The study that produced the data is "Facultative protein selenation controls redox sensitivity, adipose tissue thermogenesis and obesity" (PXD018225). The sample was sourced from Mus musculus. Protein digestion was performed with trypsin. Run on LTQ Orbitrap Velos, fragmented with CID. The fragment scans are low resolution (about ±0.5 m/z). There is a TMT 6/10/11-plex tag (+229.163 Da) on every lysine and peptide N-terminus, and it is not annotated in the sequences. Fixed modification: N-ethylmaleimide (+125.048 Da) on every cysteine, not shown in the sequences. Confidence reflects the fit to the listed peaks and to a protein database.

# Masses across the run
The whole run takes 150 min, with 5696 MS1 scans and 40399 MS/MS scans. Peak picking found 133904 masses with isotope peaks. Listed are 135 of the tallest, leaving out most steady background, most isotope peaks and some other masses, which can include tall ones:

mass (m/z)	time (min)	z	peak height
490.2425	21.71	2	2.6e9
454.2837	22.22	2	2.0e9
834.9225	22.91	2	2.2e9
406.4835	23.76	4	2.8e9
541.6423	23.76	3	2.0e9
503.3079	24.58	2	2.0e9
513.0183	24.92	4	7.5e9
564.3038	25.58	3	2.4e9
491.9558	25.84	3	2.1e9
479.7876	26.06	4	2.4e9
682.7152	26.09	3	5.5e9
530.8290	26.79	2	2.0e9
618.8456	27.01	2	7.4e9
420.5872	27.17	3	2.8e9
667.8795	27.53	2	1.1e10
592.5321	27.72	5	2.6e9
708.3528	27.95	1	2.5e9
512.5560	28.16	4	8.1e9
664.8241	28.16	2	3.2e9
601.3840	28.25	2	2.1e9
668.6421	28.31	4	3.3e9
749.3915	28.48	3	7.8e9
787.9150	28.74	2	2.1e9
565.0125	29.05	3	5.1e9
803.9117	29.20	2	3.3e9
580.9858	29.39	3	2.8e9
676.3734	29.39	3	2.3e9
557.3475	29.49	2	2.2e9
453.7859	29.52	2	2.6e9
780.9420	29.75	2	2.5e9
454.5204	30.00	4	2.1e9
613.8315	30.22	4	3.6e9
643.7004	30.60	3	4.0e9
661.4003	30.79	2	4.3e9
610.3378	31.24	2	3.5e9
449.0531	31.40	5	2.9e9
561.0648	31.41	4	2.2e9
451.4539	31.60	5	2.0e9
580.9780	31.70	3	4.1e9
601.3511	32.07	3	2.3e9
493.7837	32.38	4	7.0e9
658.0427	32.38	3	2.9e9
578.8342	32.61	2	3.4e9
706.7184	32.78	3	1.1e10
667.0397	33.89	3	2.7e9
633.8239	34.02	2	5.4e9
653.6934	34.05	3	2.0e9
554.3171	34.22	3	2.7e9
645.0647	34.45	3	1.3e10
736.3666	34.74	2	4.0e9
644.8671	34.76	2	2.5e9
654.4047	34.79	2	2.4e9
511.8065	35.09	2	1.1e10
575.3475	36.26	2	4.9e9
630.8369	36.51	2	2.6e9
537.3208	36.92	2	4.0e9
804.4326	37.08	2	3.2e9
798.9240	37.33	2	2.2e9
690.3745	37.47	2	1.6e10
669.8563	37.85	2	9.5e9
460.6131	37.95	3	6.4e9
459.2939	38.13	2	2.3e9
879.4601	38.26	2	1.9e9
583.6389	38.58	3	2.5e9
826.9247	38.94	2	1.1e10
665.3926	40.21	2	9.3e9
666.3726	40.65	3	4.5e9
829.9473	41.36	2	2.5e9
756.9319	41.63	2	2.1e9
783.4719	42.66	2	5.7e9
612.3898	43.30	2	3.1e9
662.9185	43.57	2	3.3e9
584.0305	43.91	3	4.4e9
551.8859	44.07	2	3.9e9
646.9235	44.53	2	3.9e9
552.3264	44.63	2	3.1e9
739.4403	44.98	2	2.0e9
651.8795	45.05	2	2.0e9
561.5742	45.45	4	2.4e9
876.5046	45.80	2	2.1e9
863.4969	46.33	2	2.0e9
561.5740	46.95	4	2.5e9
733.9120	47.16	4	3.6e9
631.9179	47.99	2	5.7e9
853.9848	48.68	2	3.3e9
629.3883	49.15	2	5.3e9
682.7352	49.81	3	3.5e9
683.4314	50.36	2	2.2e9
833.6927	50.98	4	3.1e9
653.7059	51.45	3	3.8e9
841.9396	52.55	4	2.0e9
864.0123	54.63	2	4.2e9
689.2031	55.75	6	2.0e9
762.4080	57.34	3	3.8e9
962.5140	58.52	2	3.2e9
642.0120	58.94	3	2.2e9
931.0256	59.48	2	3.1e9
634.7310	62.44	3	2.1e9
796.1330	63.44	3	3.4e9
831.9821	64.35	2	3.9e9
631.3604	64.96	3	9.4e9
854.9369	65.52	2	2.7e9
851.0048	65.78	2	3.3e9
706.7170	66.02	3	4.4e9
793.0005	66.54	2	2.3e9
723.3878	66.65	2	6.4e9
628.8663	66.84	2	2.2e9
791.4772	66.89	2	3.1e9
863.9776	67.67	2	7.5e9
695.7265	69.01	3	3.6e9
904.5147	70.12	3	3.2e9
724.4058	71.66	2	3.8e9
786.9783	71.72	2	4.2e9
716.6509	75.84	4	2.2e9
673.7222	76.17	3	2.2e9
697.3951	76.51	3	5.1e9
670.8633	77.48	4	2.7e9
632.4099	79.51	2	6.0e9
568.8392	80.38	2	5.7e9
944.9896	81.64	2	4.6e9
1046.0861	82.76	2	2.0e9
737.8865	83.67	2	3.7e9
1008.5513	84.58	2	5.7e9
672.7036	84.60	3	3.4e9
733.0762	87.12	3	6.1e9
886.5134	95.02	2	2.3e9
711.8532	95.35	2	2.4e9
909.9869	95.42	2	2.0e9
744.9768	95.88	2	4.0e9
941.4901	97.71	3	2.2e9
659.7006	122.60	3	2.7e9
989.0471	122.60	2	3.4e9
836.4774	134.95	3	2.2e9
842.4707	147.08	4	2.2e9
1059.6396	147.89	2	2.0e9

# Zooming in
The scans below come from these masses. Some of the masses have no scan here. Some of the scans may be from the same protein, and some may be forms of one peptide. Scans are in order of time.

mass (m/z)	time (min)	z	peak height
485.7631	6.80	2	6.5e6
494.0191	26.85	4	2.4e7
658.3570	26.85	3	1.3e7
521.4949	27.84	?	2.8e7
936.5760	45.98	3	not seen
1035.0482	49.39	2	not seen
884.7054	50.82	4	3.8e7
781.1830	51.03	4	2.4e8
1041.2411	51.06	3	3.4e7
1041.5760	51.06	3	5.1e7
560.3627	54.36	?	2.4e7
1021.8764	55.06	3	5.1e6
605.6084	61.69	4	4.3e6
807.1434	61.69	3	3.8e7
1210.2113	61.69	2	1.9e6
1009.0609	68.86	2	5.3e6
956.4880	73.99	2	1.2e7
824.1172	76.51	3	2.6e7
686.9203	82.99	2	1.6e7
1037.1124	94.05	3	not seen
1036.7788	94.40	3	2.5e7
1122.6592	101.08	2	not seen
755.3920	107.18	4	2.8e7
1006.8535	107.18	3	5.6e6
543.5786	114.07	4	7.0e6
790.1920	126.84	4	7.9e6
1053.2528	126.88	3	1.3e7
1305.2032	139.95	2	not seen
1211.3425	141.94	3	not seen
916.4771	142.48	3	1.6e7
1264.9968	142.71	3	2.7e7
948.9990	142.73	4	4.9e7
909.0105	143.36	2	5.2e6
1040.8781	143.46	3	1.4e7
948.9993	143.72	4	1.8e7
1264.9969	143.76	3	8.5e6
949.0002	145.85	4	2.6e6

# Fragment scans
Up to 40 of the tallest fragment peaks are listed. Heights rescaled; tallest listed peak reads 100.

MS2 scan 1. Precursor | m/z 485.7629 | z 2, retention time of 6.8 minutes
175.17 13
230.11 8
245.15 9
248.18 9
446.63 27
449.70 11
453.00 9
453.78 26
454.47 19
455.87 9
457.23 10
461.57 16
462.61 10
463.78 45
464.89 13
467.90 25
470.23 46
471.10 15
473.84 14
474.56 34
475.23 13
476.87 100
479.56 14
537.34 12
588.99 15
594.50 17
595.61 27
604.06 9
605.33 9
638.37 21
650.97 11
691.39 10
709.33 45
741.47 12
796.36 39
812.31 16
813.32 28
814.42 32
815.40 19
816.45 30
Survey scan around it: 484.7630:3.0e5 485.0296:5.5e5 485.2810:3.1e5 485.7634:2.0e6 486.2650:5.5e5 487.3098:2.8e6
Annotation: -
Plausible peptides: no reliable match

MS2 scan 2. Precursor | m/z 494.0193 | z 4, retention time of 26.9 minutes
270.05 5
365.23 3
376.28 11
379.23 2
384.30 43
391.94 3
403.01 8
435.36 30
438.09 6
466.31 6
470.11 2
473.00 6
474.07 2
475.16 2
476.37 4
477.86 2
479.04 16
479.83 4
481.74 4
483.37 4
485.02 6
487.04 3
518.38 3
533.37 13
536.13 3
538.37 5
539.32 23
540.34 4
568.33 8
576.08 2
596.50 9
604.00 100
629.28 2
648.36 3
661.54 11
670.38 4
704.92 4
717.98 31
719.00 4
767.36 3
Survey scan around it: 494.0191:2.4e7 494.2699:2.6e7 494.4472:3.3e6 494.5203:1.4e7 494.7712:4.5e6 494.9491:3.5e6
Annotation: {"376.28": "y1 +K", "539.32": "y2 +Y", "670.38": "y3 +M", "767.36": "y4 +P", "384.30": "y4^2+", "568.33": "b9^2+", "604.00": "b10^2+ +A", "435.36": "b11^3+ +P", "717.98": "b12^2+ +M", "479.04": "b12^3+", "533.37": "b13^3+ +Y", "540.34": "y2 13C"}
Plausible peptides: {"HAGGHGIEFAPMYK": "99%"}

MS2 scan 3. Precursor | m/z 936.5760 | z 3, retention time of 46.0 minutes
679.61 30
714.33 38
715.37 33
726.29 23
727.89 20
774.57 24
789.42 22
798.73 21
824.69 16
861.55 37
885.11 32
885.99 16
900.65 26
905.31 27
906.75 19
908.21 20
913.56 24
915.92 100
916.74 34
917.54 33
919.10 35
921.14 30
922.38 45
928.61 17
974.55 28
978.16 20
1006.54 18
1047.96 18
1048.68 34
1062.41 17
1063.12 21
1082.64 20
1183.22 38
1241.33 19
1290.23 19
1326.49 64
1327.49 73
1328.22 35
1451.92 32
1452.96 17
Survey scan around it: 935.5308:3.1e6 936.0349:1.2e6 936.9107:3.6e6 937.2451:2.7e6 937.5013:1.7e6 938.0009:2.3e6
Annotation: {"714.33": "y5", "726.29": "y11^2+", "1062.41": "y15^2+", "1183.22": "y17^2+ +QI", "798.73": "b5", "679.61": "b8^2+ +MAK", "727.89": "b9^2+ +P", "1047.96": "b14^2+"}
Plausible peptides: {"VDQIIMAKPAGGPKPPSGK": "90%"}

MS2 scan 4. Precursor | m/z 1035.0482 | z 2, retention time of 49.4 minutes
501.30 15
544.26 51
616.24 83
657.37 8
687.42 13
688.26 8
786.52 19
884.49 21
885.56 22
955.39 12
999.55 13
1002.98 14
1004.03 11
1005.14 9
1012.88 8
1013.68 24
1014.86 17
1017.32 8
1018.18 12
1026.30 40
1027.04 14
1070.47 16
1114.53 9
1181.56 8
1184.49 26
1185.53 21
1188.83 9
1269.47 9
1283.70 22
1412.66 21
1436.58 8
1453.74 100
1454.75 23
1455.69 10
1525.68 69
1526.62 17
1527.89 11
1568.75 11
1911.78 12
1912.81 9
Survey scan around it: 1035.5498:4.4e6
Annotation: {"544.26": "y5", "657.37": "y6 +I", "884.49": "y8 +NL", "1013.68": "y9 +E", "1070.47": "y10 +G", "1184.49": "y11 +N", "1283.70": "y12 +V", "1453.74": "y14 +GL", "1568.75": "y15 +N[+0.9840]", "501.30": "b3 +AAE", "616.24": "b4 +N[+0.9840]", "786.52": "b6 +GL", "885.56": "b7 +V", "999.55": "b8 +N", "1412.66": "b12", "1525.68": "b13 +I", "1436.58": "y14-NH3", "1026.30": "precursor-H2O^2+", "1014.86": "y9 13C", "1454.75": "y14 13C", "1526.62": "b13 13C"}
Plausible peptides: {"AAEN[+0.9840]GLVNGENLIPNGTR": "99%"}

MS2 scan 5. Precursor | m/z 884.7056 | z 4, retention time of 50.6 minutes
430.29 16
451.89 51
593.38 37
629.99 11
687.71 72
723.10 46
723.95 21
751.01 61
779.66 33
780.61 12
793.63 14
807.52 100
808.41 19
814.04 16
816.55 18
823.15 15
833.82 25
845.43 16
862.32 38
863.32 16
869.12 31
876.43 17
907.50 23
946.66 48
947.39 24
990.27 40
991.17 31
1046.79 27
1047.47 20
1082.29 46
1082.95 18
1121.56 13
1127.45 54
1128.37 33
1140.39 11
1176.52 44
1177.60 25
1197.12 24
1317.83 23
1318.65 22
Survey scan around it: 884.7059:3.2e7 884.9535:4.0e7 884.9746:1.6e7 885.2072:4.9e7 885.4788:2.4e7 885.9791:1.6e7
Annotation: {"946.66": "y12^2+", "990.27": "y13^2+ +S", "1046.79": "y14^2+ +L", "1082.29": "y15^2+ +A", "1317.83": "y19^2+", "451.89": "b4^2+", "629.99": "b7^2+ +IEN", "687.71": "b8^2+ +D", "723.10": "b9^2+ +A", "779.66": "b10^2+ +L", "823.15": "b11^2+ +S", "1121.56": "b22^3+", "814.04": "b11-H2O^2+"}
Plausible peptides: {"KAEDIENDALSPEEQEECKNYLR": "90%"}

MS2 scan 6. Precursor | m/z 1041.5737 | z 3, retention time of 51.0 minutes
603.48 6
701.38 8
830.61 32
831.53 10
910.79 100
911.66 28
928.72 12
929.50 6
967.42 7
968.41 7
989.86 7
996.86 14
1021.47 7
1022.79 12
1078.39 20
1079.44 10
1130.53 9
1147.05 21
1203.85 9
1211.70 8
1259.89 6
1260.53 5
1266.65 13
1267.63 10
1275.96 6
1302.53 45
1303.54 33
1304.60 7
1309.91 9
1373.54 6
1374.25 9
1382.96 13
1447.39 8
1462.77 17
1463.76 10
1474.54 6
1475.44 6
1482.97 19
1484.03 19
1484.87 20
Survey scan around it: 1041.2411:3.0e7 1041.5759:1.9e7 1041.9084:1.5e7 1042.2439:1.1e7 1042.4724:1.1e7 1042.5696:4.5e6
Annotation: {"603.48": "y3 +VQK", "1021.47": "y7", "1266.65": "y10 +GMG", "1462.77": "y12 +PV", "910.79": "y13^2+ +K", "996.86": "y15^2+ +GD", "1078.39": "y16^2+ +Y", "1147.05": "y17^2+ +H", "1275.96": "y19^2+ +EE", "1382.96": "y21^2+ +TL", "701.38": "b4", "967.42": "b6 +EH", "1130.53": "b7 +Y", "1302.53": "b9 +GD", "830.61": "b10^2+ +K", "928.72": "b12^2+ +PV", "1022.79": "b14^2+ +GM", "1203.85": "b18^2+", "1309.91": "b20^2+ +IV", "1267.63": "y10 13C", "1303.54": "b9 13C", "1463.76": "y12 13C"}
Plausible peptides: {"QTLEEHYGDKPVGMGGTFIVQK as its M+1 isotope": "75%", "QTLEEHYGDKPVGMGGTFIVQ[+0.9840]K": "5%", "another sequence or form": "20%"}
Either deamidation, or the instrument picked a heavier isotope.

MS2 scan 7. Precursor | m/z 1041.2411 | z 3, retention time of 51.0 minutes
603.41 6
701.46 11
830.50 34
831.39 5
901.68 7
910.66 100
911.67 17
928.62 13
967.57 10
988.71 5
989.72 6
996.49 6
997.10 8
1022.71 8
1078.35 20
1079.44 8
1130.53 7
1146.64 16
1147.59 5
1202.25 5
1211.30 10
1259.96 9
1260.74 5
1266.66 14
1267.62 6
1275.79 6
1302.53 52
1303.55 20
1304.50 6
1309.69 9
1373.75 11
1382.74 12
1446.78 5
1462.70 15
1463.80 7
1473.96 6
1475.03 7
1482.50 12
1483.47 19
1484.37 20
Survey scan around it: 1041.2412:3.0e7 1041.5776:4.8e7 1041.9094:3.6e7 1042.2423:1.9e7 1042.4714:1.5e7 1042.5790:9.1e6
Annotation: {"603.41": "y3 +VQK", "1266.66": "y10", "1462.70": "y12 +PV", "910.66": "y13^2+ +K", "996.49": "y15^2+ +GD", "1078.35": "y16^2+ +Y", "1146.64": "y17^2+ +H", "1211.30": "y18^2+ +E", "1275.79": "y19^2+ +E", "1382.74": "y21^2+ +TL", "701.46": "b4", "967.57": "b6 +EH", "1130.53": "b7 +Y", "1302.53": "b9 +GD", "928.62": "b12^2+ +KPV", "1022.71": "b14^2+ +GM", "1259.96": "b19^2+", "1309.69": "b20^2+ +V", "901.68": "y13-H2O^2+", "1202.25": "y18-H2O^2+", "830.50": "b5 or b10^2+", "1373.75": "b21^2+ or y21-H2O^2+", "1267.62": "y10 13C", "1303.55": "b9 13C", "1463.80": "y12 13C"}
Plausible peptides: {"QTLEEHYGDKPVGMGGTFIVQK": "99%"}

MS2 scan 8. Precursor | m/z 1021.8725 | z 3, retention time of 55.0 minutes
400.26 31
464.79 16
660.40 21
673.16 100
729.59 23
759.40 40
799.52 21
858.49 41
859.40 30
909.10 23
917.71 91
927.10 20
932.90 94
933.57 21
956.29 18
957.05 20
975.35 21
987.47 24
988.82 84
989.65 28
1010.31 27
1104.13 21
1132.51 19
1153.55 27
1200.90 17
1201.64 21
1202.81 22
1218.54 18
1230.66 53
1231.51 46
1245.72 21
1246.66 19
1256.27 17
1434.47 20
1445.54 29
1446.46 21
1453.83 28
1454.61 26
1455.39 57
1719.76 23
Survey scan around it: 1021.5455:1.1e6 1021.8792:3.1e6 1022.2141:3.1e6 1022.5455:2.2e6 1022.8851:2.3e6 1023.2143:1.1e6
Annotation: {"799.52": "y5", "400.26": "y5^2+", "464.79": "y6^2+ +E", "1245.72": "y9 +STE", "917.71": "y14^2+", "975.35": "y15^2+ +D", "1153.55": "y18^2+ +VEQ", "1202.81": "y19^2+ +V", "660.40": "b4", "759.40": "b5 +V", "858.49": "b6 +V", "987.47": "b7 +E", "1230.66": "b9 +QD", "729.59": "b11^2+ +NL", "1719.76": "b13 +FD", "1445.54": "b22^2+", "673.16": "y10^2+ or b10^2+", "1231.51": "b9 13C", "1246.66": "y9 13C"}
Plausible peptides: {"SSQQVVEQDNLFDVSTEEGPIKR": "99%"}

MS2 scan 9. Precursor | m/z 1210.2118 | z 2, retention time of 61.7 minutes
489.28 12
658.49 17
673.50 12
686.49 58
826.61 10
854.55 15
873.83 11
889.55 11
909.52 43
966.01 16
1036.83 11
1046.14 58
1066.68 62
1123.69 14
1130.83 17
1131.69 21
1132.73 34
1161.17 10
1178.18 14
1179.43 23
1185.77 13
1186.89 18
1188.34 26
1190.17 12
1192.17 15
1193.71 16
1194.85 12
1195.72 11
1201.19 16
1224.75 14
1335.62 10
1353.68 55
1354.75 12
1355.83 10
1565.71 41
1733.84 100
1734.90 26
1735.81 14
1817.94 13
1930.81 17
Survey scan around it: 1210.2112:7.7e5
Annotation: {"489.28": "y2 +LK", "673.50": "y4 +AL", "889.55": "y6 +SE", "1123.69": "y8 +SF", "1224.75": "y9 +T", "1353.68": "y10 +E", "1565.71": "y12 +PD", "1733.84": "y14 +PA", "1046.14": "y15^2+ +K", "686.49": "b2 +VK", "854.55": "b4 +PA", "1066.68": "b6 +PD", "1195.72": "b7 +E", "1817.94": "b13", "909.52": "b13^2+", "966.01": "b14^2+ +L", "1335.62": "y10-H2O", "658.49": "a2", "826.61": "a4", "1201.19": "precursor-H2O^2+", "1354.75": "y10 13C", "1734.90": "y14 13C"}
Plausible peptides: {"VKPAPDETSFSEALLK": "99%"}

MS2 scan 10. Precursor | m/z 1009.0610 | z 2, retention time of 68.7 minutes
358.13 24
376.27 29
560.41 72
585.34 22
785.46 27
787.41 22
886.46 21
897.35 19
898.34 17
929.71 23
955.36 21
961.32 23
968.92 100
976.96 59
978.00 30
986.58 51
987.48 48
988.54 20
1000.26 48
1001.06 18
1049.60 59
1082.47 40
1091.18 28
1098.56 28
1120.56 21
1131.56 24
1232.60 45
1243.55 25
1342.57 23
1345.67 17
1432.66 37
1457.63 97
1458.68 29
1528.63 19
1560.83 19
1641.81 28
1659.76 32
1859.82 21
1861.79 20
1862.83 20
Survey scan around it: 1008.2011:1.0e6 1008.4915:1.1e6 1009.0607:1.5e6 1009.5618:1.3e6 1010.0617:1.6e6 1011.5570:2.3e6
Annotation: {"376.27": "y1 +K", "560.41": "y3 +AL", "1131.56": "y7", "1232.60": "y8 +T", "1345.67": "y9 +L", "1432.66": "y10 +S", "1560.83": "y11 +Q", "1659.76": "y12 +V", "358.13": "b1 +Q", "585.34": "b3 +VQ", "785.46": "b5 +SL", "886.46": "b6 +T", "1243.55": "b8 +CE", "1342.57": "b9 +V", "1457.63": "b10 +D", "1528.63": "b11 +A", "1641.81": "b12 +L", "1000.26": "precursor-H2O^2+", "1458.68": "b10 13C"}
Plausible peptides: {"QVQSLTCEVDALK": "99%"}

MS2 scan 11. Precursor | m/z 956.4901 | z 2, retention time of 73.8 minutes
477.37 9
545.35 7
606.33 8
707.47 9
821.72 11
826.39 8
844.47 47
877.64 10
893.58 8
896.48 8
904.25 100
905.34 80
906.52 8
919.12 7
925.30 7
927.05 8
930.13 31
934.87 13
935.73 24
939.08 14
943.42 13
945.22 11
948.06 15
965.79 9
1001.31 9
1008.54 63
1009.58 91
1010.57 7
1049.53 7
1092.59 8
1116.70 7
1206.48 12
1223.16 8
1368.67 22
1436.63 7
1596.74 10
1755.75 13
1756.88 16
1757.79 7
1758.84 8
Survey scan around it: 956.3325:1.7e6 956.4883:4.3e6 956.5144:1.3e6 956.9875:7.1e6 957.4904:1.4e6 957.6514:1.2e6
Annotation: {"477.37": "y2 +TK", "606.33": "y3 +E", "707.47": "y4 +T", "1008.54": "y7 +GMI", "545.35": "b2 +SC", "904.25": "b5 +PFD", "1092.59": "b7 +GM", "943.42": "b6-H2O"}
Plausible peptides: {"SCPFDGMITETK": "98%"}

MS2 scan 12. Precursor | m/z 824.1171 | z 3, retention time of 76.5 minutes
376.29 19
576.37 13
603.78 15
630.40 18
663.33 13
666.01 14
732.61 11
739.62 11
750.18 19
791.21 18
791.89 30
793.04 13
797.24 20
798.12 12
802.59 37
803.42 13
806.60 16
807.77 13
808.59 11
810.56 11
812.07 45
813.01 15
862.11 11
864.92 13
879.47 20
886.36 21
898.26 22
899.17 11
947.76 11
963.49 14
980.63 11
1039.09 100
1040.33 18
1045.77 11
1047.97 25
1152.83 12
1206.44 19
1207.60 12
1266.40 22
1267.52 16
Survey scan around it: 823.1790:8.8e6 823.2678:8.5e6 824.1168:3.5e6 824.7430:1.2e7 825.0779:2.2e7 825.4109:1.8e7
Annotation: {"376.29": "y1 +K", "576.37": "y3 +TV", "663.33": "y4 +S", "791.21": "y5 +Q", "630.40": "b10^2+", "666.01": "b11^2+ +A", "739.62": "b12^2+ +F", "797.24": "b13^2+ +D", "1047.97": "b18^2+", "1039.09": "b18-H2O^2+"}
Plausible peptides: {"VAVVLM[+15.9949]DTQGAFDSQSTVK": "90%"}

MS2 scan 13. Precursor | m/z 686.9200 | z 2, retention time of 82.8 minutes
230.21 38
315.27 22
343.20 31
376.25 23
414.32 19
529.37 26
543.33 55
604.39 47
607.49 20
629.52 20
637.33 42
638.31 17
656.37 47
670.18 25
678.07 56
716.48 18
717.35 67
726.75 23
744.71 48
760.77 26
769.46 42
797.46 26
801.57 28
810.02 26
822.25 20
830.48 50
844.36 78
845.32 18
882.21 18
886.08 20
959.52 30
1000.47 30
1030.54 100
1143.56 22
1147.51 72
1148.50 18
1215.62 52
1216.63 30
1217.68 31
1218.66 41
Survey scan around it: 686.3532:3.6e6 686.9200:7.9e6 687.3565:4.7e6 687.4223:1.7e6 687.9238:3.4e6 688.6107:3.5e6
Annotation: {"376.25": "y1 +K", "604.39": "y2 +C", "717.35": "y3 +L", "830.48": "y4 +L", "959.52": "y5 +E", "1030.54": "y6 +A", "343.20": "b1 +I", "414.32": "b2 +A", "543.33": "b3 +E", "656.37": "b4 +L", "769.46": "b5 +L", "315.27": "a1", "678.07": "precursor-H2O^2+"}
Plausible peptides: {"IAELLCK": "99%"}

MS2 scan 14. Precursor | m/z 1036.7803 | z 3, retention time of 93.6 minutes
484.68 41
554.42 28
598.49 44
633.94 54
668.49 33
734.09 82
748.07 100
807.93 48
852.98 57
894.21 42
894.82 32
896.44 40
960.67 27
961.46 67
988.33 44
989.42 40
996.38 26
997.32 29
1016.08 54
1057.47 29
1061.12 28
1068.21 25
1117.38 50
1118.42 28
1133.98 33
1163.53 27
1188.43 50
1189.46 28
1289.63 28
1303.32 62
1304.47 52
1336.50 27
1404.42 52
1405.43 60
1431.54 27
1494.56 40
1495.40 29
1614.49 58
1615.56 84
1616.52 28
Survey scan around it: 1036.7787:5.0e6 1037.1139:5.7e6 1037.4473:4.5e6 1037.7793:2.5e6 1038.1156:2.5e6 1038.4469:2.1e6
Annotation: {"988.33": "y6", "1117.38": "y7 +E", "1188.43": "y8 +A", "1303.32": "y9 +D", "1404.42": "y10 +T", "1614.49": "y12 +PL", "807.93": "y12^2+", "896.44": "b5", "484.68": "b6^2+ +A", "598.49": "b7^2+ +C", "633.94": "b8^2+ +A", "1494.56": "b9 +C", "748.07": "b9^2+", "852.98": "b11^2+ +PL", "960.67": "b13^2+ +TD", "996.38": "b14^2+ +A", "1061.12": "b15^2+ +E", "1118.42": "y7 13C", "1189.46": "y8 13C", "1304.47": "y9 13C", "1495.40": "b9 13C"}
Plausible peptides: {"CLSTHACACPLTDAECVECER": "99%"}

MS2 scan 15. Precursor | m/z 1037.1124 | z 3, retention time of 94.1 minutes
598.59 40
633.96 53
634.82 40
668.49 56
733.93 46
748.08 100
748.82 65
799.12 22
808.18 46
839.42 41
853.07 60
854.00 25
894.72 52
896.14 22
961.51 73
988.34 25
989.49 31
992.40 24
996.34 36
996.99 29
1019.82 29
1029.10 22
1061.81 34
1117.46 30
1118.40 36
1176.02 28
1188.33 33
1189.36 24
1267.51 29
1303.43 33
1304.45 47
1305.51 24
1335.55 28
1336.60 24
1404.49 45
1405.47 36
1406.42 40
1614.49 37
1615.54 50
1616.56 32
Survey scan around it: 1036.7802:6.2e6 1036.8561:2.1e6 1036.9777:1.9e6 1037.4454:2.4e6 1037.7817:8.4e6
Annotation: {"988.34": "y6", "1117.46": "y7 +E", "1188.33": "y8 +A", "1303.43": "y9 +D", "1404.49": "y10 +T", "1614.49": "y12 +PL", "808.18": "y12^2+", "896.14": "b5", "598.59": "b7^2+ +AC", "633.96": "b8^2+ +A", "748.08": "b9^2+ +C", "853.07": "b11^2+ +PL", "996.34": "b14^2+ +TDA", "799.12": "y12-H2O^2+ or y12-NH3^2+", "1189.36": "y8 13C", "1405.47": "y10 13C"}
Plausible peptides: {"CLSTHACACPLTDAECVECER as its M+1 isotope": "90%"}

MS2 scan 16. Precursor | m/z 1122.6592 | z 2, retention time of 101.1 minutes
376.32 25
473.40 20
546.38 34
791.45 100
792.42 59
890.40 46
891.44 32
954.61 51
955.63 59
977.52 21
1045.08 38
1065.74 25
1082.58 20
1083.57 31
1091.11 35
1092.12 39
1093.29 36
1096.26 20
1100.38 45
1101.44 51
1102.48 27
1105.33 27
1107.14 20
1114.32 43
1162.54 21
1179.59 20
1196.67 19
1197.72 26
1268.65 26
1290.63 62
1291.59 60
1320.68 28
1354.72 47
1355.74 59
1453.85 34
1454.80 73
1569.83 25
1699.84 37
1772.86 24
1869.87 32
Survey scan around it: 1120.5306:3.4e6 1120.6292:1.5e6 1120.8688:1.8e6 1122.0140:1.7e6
Annotation: {"376.32": "y1 +K", "546.38": "y3 +AV", "954.61": "y7", "1082.58": "y8 +Q", "1196.67": "y9 +N", "1354.72": "y11 +SA", "1453.85": "y12 +V", "791.45": "b5", "890.40": "b6 +V", "977.52": "b7 +S", "1162.54": "b9 +AN", "1290.63": "b10 +Q", "1065.74": "y8-NH3", "1179.59": "y9-NH3", "792.42": "b5 13C", "891.44": "b6 13C", "1291.59": "b10 13C"}
Plausible peptides: {"DFALDVSANQPVLVAVK": "99%"}

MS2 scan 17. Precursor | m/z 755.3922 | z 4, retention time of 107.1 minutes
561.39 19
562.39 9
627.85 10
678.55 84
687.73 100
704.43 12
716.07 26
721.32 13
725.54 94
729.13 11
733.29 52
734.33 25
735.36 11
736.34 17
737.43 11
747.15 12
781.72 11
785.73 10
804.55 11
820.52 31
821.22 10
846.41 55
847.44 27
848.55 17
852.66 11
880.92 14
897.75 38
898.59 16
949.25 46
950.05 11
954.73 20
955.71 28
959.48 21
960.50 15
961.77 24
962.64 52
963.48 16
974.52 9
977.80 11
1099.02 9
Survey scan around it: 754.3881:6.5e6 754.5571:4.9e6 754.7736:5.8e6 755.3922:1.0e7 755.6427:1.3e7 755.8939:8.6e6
Annotation: {"561.39": "y5", "733.29": "y7 +GD", "846.41": "y8 +L", "959.48": "y9 +L", "977.80": "y15^2+", "704.43": "b3 +VFC", "687.73": "b12^3+", "897.75": "b10^2+ or y20^3+", "562.39": "y5 13C", "734.33": "y7 13C", "847.44": "y8 13C", "960.50": "y9 13C"}
Plausible peptides: {"VFCMTEEELKEHLLGDSAIDR": "99%"}

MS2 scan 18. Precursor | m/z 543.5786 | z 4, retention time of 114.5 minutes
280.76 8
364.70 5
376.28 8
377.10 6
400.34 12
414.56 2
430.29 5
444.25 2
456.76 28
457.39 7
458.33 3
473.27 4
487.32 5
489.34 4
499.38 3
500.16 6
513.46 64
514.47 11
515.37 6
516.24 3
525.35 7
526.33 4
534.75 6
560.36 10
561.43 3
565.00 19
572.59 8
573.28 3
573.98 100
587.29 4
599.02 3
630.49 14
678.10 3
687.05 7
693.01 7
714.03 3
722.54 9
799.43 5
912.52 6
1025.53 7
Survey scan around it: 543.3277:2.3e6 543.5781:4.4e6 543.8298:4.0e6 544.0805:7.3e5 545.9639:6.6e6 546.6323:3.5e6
Annotation: {"376.28": "y1 +K", "560.36": "y3 +PS", "280.76": "y3^2+", "525.35": "y7^2+", "573.98": "y8^2+ +P", "630.49": "y9^2+ +I", "687.05": "y10^2+ +L", "722.54": "y11^2+ +A", "487.32": "b2 +EQ", "799.43": "b5 +LQA", "400.34": "b5^2+", "912.52": "b6 +L", "456.76": "b6^2+", "1025.53": "b7 +I", "513.46": "b7^2+", "693.01": "b10^2+ +PYV", "565.00": "y8-H2O^2+", "561.43": "y3 13C"}
Plausible peptides: {"EQLQALIPYVLNPSK": "99%"}

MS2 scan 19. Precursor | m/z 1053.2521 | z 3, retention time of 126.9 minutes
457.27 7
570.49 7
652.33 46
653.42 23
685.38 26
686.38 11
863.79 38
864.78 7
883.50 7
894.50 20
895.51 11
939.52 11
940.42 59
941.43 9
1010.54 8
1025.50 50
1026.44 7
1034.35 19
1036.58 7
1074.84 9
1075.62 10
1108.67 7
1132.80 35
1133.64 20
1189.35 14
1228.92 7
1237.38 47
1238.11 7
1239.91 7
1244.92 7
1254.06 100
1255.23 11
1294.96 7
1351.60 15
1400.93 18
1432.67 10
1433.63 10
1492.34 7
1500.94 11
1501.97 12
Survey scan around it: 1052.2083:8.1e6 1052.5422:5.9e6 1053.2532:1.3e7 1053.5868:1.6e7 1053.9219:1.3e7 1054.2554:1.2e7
Annotation: {"652.33": "y6", "894.50": "y8 +LE", "863.79": "y13^2+", "1237.38": "y20^2+", "1294.96": "y21^2+ +D", "1351.60": "y22^2+ +L", "1400.93": "y23^2+ +V", "457.27": "b2 +QV", "570.49": "b3 +L", "685.38": "b4 +D", "1432.67": "b11", "1074.84": "b15^2+", "1132.80": "b16^2+ +D", "1189.35": "b17^2+ +L", "1254.06": "b18^2+ +E", "1492.34": "b23^2+", "1244.92": "b18-H2O^2+", "653.42": "y6 13C", "686.38": "b4 13C", "895.51": "y8 13C", "1433.63": "b11 13C"}
Plausible peptides: {"QVLDGNSNPYDVFLKDLEPPIVAR": "90%"}

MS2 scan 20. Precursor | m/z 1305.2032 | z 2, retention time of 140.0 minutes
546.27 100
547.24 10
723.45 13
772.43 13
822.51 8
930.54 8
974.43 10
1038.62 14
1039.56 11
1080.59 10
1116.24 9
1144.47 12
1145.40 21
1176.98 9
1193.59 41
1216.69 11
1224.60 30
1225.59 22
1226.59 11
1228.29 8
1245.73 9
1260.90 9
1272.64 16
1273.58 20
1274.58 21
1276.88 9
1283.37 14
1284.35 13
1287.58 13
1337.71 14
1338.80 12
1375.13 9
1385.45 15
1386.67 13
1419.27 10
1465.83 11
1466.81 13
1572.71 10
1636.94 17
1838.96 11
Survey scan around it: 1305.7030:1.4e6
Annotation: {"723.45": "y4", "822.51": "y5 +V", "1038.62": "y7 +SE", "1224.60": "y8 +W", "1337.71": "y9 +I", "1465.83": "y10 +Q", "546.27": "b4", "772.43": "b6 +PE", "974.43": "b8 +TT", "1144.47": "b10 +GI", "1272.64": "b11 +Q", "547.24": "b4 13C", "1039.56": "y7 13C", "1225.59": "y8 13C", "1338.80": "y9 13C"}
Plausible peptides: {"GGSDPETTGIQIWSEVFTVK": "90%"}

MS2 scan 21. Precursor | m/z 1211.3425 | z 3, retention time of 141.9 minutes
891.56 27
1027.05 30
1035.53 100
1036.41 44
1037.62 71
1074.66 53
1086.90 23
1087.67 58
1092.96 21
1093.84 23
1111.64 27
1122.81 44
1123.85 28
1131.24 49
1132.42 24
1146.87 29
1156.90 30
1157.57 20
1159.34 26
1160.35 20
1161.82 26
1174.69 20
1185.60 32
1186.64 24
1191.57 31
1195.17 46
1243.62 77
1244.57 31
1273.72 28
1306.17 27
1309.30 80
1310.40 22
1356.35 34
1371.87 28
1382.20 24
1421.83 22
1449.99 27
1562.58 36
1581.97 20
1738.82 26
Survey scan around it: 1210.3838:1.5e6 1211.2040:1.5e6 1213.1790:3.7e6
Annotation: {"1146.87": "y8", "1371.87": "y10 +QP", "1035.53": "y14^2+", "1092.96": "y15^2+ +D", "1273.72": "y18^2+ +VFD", "1185.60": "b8", "1562.58": "b11 +FDD", "1074.66": "b14^2+ +KVE", "1131.24": "b15^2+ +L", "1195.17": "b16^2+ +Q", "1421.83": "b21^2+", "1157.57": "a8", "1243.62": "y9 or b17^2+", "1186.64": "b8 13C"}
Plausible peptides: {"NSIVWQEVFDDKVELQPGTVVEVWK": "90%"}

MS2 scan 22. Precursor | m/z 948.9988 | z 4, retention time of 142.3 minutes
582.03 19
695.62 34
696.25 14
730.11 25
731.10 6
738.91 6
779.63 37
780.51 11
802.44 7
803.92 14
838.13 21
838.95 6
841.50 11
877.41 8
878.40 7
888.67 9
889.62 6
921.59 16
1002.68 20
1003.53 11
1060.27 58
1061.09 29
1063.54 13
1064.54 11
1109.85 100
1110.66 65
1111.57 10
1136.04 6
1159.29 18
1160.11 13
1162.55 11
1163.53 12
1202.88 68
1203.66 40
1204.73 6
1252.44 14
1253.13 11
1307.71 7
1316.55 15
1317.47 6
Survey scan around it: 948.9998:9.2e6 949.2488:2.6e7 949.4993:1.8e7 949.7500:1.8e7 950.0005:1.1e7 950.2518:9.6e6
Annotation: {"888.67": "y13^2+", "1002.68": "y14^2+ +C", "1060.27": "y15^2+ +D", "1109.85": "y16^2+ +V", "1159.29": "y17^2+ +V", "1202.88": "y18^2+ +S", "802.44": "y18^3+", "1252.44": "y19^2+ +V", "1316.55": "y20^2+ +Q", "877.41": "b6", "1063.54": "b8 +AD", "1162.55": "b9 +V", "695.62": "b11^2+ +QV", "738.91": "b12^2+ +S", "838.13": "b14^2+ +VV", "1064.54": "b8 13C"}
Plausible peptides: {"GLTDNFADVQVSVVDCPDLTKEPFTFPVR": "90%"}

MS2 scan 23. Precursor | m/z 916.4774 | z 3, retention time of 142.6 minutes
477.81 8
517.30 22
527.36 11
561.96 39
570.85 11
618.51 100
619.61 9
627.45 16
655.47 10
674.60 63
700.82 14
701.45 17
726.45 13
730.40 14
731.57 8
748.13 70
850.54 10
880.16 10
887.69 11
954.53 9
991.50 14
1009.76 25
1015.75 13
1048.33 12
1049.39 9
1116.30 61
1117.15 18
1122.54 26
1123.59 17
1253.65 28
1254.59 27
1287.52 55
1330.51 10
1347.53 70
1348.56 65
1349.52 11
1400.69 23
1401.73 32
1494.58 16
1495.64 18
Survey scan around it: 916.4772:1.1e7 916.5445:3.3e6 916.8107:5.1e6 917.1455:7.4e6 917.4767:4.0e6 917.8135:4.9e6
Annotation: {"517.30": "y4", "730.40": "y6 +NV", "991.50": "y8 +NF", "1048.33": "y9 +G", "1347.53": "y12 +PDS", "674.60": "y12^2+", "1494.58": "y13 +F", "748.13": "y13^2+", "527.36": "b3 +LIA", "655.47": "b4 +Q", "726.45": "b5 +A", "954.53": "b6 +C", "477.81": "b6^2+", "570.85": "b8^2+ +VS", "1253.65": "b9 +I", "1400.69": "b10 +F", "850.54": "b13^2+ +PDS", "1009.76": "b16^2+ +GNF", "1116.30": "b18^2+ +NV", "1287.52": "b21^2+ +DNI", "1330.51": "y12-NH3", "1122.54": "b8-H2O", "627.45": "a4 or b9^2+", "731.57": "y6 13C", "1049.39": "y9 13C", "1254.59": "b9 13C", "1348.56": "y12 13C", "1495.64": "y13 13C"}
Plausible peptides: {"LIAQACVSIFPDSGNFNVDNIR": "90%"}

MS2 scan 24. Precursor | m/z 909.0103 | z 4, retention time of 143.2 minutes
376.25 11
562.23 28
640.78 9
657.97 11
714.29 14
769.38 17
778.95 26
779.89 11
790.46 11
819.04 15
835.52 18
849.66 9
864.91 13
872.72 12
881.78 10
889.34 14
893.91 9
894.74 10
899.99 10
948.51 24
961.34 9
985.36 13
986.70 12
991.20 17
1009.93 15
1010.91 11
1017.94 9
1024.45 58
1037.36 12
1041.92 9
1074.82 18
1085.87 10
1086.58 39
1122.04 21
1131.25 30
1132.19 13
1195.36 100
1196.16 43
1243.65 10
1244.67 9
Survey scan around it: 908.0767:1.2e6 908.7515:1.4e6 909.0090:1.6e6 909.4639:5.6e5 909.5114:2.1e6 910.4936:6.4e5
Annotation: {"376.25": "y1 +K", "562.23": "y2 +W", "790.46": "y4 +EV", "889.34": "y5 +V", "849.66": "y18^3+", "1086.58": "b7", "1009.93": "b13^2+", "1074.82": "b14^2+ +E", "1131.25": "b15^2+ +L", "1195.36": "b16^2+ +Q", "1122.04": "b15-H2O^2+", "1243.65": "y9 or b17^2+"}
Plausible peptides: {"NSIVWQEVFDDKVELQPGTVVEVWK as its M+1 isotope": "90%"}

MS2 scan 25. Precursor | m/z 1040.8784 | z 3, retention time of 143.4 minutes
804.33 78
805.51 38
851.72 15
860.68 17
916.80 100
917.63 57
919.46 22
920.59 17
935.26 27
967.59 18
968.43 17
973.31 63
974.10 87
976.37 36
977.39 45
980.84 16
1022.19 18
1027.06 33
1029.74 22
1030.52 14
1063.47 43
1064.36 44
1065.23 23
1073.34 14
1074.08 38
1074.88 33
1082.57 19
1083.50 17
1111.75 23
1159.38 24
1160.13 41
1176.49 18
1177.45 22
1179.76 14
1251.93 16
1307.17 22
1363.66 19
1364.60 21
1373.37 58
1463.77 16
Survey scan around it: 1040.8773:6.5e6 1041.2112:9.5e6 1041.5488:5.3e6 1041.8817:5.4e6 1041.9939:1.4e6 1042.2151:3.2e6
Annotation: {"804.33": "y8", "919.46": "y9 +D", "976.37": "y10 +G", "1063.47": "y11 +S", "1176.49": "y12 +L", "1251.93": "y24^2+", "967.59": "b6", "1082.57": "b7 +D", "1363.66": "b10 +PAI", "916.80": "b14^2+", "973.31": "b15^2+ +I", "1029.74": "b16^2+ +L", "1073.34": "b17^2+ +S", "1159.38": "y22^2+ or b19^2+", "805.51": "y8 13C"}
Plausible peptides: {"FEINAYDPAIVQQLILSGDPSSGVDSR": "90%"}

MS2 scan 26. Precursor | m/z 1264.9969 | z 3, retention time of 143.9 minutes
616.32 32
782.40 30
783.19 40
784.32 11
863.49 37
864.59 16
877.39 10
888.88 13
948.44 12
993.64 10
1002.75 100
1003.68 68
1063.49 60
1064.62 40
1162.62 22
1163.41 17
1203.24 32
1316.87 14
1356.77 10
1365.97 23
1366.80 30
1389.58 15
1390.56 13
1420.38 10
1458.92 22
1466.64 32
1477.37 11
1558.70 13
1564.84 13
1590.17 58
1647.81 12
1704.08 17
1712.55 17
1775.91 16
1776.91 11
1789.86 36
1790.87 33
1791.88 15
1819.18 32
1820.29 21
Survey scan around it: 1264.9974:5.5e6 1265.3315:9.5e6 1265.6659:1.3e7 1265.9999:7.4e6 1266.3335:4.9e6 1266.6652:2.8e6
The same neutral mass as scan 22, in a different charge state, but 2 min later. Shared peaks include scan 22's b6, b8, b9 and y14^2+.
Annotation: {"863.49": "y7", "782.40": "y11^2+", "1775.91": "y13 +PD", "1002.75": "y14^2+ +C", "1365.97": "y21^2+", "1458.92": "y23^2+ +AD", "616.32": "b4", "877.39": "b6 +NF", "948.44": "b7 +A", "1063.49": "b8 +D", "1162.62": "b9 +V", "1389.58": "b11 +QV", "1789.86": "b15", "993.64": "y14-H2O^2+", "1356.77": "y21-H2O^2+", "1558.70": "b13-NH3", "864.59": "y7 13C", "1064.62": "b8 13C", "1390.56": "b11 13C", "1776.91": "y13 13C", "1790.87": "b15 13C"}
Plausible peptides: {"GLTDNFADVQVSVVDCPDLTKEPFTFPVR": "90%"}

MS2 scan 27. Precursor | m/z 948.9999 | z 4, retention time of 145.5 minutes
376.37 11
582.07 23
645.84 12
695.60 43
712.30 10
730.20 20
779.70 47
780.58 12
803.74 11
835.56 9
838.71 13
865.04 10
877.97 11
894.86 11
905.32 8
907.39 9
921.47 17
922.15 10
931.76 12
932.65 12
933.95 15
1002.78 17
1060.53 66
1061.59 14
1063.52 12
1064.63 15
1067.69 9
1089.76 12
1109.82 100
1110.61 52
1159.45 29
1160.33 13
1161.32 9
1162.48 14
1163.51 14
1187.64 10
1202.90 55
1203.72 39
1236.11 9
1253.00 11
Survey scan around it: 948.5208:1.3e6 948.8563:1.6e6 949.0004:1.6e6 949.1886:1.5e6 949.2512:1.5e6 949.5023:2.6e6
Same neutral mass as scan 26, in a different charge state, but 2 min later. The peaks in common include scan 26's b8, b9 and y14^2+.
Annotation: {"1002.78": "y14^2+", "1060.53": "y15^2+ +D", "1109.82": "y16^2+ +V", "1159.45": "y17^2+ +V", "1202.90": "y18^2+ +S", "877.97": "y20^3+ +QV", "730.20": "b5", "1063.52": "b8 +FAD", "1162.48": "b9 +V", "695.60": "b11^2+ +QV", "712.30": "b5-H2O"}
Plausible peptides: {"GLTDNFADVQVSVVDCPDLTKEPFTFPVR": "90%"}

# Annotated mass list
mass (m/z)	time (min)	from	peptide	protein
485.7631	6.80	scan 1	unknown	-
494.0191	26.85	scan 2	HAGGHGIEFAPMYK	Ddr2
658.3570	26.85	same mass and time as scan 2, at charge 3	HAGGHGIEFAPMYK	Ddr2
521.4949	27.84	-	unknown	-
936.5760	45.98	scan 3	VDQIIMAKPAGGPKPPSGK	Cct8
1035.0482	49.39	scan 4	AAEN[+0.9840]GLVNGENLIPNGTR	Setd3
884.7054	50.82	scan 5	KAEDIENDALSPEEQEECKNYLR	Ranbp2
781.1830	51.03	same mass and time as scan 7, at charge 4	QTLEEHYGDKPVGMGGTFIVQK	Ester hydrolase C11orf54 homolog (Q91V76)
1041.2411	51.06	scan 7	QTLEEHYGDKPVGMGGTFIVQK	Ester hydrolase C11orf54 homolog (Q91V76)
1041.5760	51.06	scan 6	QTLEEHYGDKPVGMGGTFIVQK as its M+1 isotope (uncertain)	Ester hydrolase C11orf54 homolog (Q91V76), if the peptide is right
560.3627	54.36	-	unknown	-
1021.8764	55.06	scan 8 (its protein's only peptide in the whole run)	SSQQVVEQDNLFDVSTEEGPIKR	Pdcd11 (rests on one peptide)
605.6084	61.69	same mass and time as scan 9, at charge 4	VKPAPDETSFSEALLK	Ilf2
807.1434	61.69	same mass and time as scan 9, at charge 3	VKPAPDETSFSEALLK	Ilf2
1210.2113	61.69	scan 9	VKPAPDETSFSEALLK	Ilf2
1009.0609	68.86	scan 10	QVQSLTCEVDALK	Vim
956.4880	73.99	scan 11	SCPFDGMITETK	Cct8
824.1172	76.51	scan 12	VAVVLM[+15.9949]DTQGAFDSQSTVK	Atl3
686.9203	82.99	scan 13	IAELLCK	Ranbp2
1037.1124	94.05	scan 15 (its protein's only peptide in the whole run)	CLSTHACACPLTDAECVECER as its M+1 isotope	Znf330 (rests on one peptide)
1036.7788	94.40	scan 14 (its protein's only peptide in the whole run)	CLSTHACACPLTDAECVECER	Znf330 (rests on one peptide)
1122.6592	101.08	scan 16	DFALDVSANQPVLVAVK	Ddr2
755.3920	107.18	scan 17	VFCMTEEELKEHLLGDSAIDR	Setd3
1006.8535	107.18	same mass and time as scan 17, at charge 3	VFCMTEEELKEHLLGDSAIDR	Setd3
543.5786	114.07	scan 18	EQLQALIPYVLNPSK	Atl3
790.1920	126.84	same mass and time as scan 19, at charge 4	QVLDGNSNPYDVFLKDLEPPIVAR	Ddr2
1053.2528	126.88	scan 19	QVLDGNSNPYDVFLKDLEPPIVAR	Ddr2
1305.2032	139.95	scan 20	GGSDPETTGIQIWSEVFTVK	Atl3
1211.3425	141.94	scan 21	NSIVWQEVFDDKVELQPGTVVEVWK	Hexb
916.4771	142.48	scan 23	LIAQACVSIFPDSGNFNVDNIR	Cct8
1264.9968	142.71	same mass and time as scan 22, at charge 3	GLTDNFADVQVSVVDCPDLTKEPFTFPVR	Ester hydrolase C11orf54 homolog (Q91V76)
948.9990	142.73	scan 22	GLTDNFADVQVSVVDCPDLTKEPFTFPVR	Ester hydrolase C11orf54 homolog (Q91V76)
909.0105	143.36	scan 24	NSIVWQEVFDDKVELQPGTVVEVWK as its M+1 isotope	Hexb
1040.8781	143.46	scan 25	FEINAYDPAIVQQLILSGDPSSGVDSR	Birc6
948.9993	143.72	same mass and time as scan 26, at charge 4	GLTDNFADVQVSVVDCPDLTKEPFTFPVR	Ester hydrolase C11orf54 homolog (Q91V76)
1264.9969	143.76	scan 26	GLTDNFADVQVSVVDCPDLTKEPFTFPVR	Ester hydrolase C11orf54 homolog (Q91V76)
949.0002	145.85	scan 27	GLTDNFADVQVSVVDCPDLTKEPFTFPVR	Ester hydrolase C11orf54 homolog (Q91V76)

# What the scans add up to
- Scans 2, 16 and 19: 3 peptides of Discoidin domain-containing receptor 2 (Ddr2, Q62371). These scans cover residues 106-119, 139-162 and 592-608 of its 854 residues.
- Scans 3, 11 and 23: 3 peptides of T-complex protein 1 subunit theta (Cct8, P42932). These scans cover residues 182-203, 243-254 and 521-539 of its 548 residues.
- Scans 4 and 17: 2 peptides of Actin-histidine N-methyltransferase (Setd3, Q91WC0). These scans cover residues 387-407 and 547-564 of its 594 residues.
- Scans 5 and 13: 2 peptides of E3 SUMO-protein ligase RanBP2 (Ranbp2, Q9ERU9). These scans cover residues 100-106 and 690-712 of its 3053 residues.
- Scans 7, 22, 26 and 27: 2 peptides of Ester hydrolase C11orf54 homolog (Q91V76). These scans cover residues 23-51 and 190-211 of its 315 residues. Scan 6 may belong here too.
- Scans 12, 18 and 20: 3 peptides of Atlastin-3 (Atl3, Q91YH5). These scans cover residues 110-129, 136-154 and 291-305 of its 541 residues.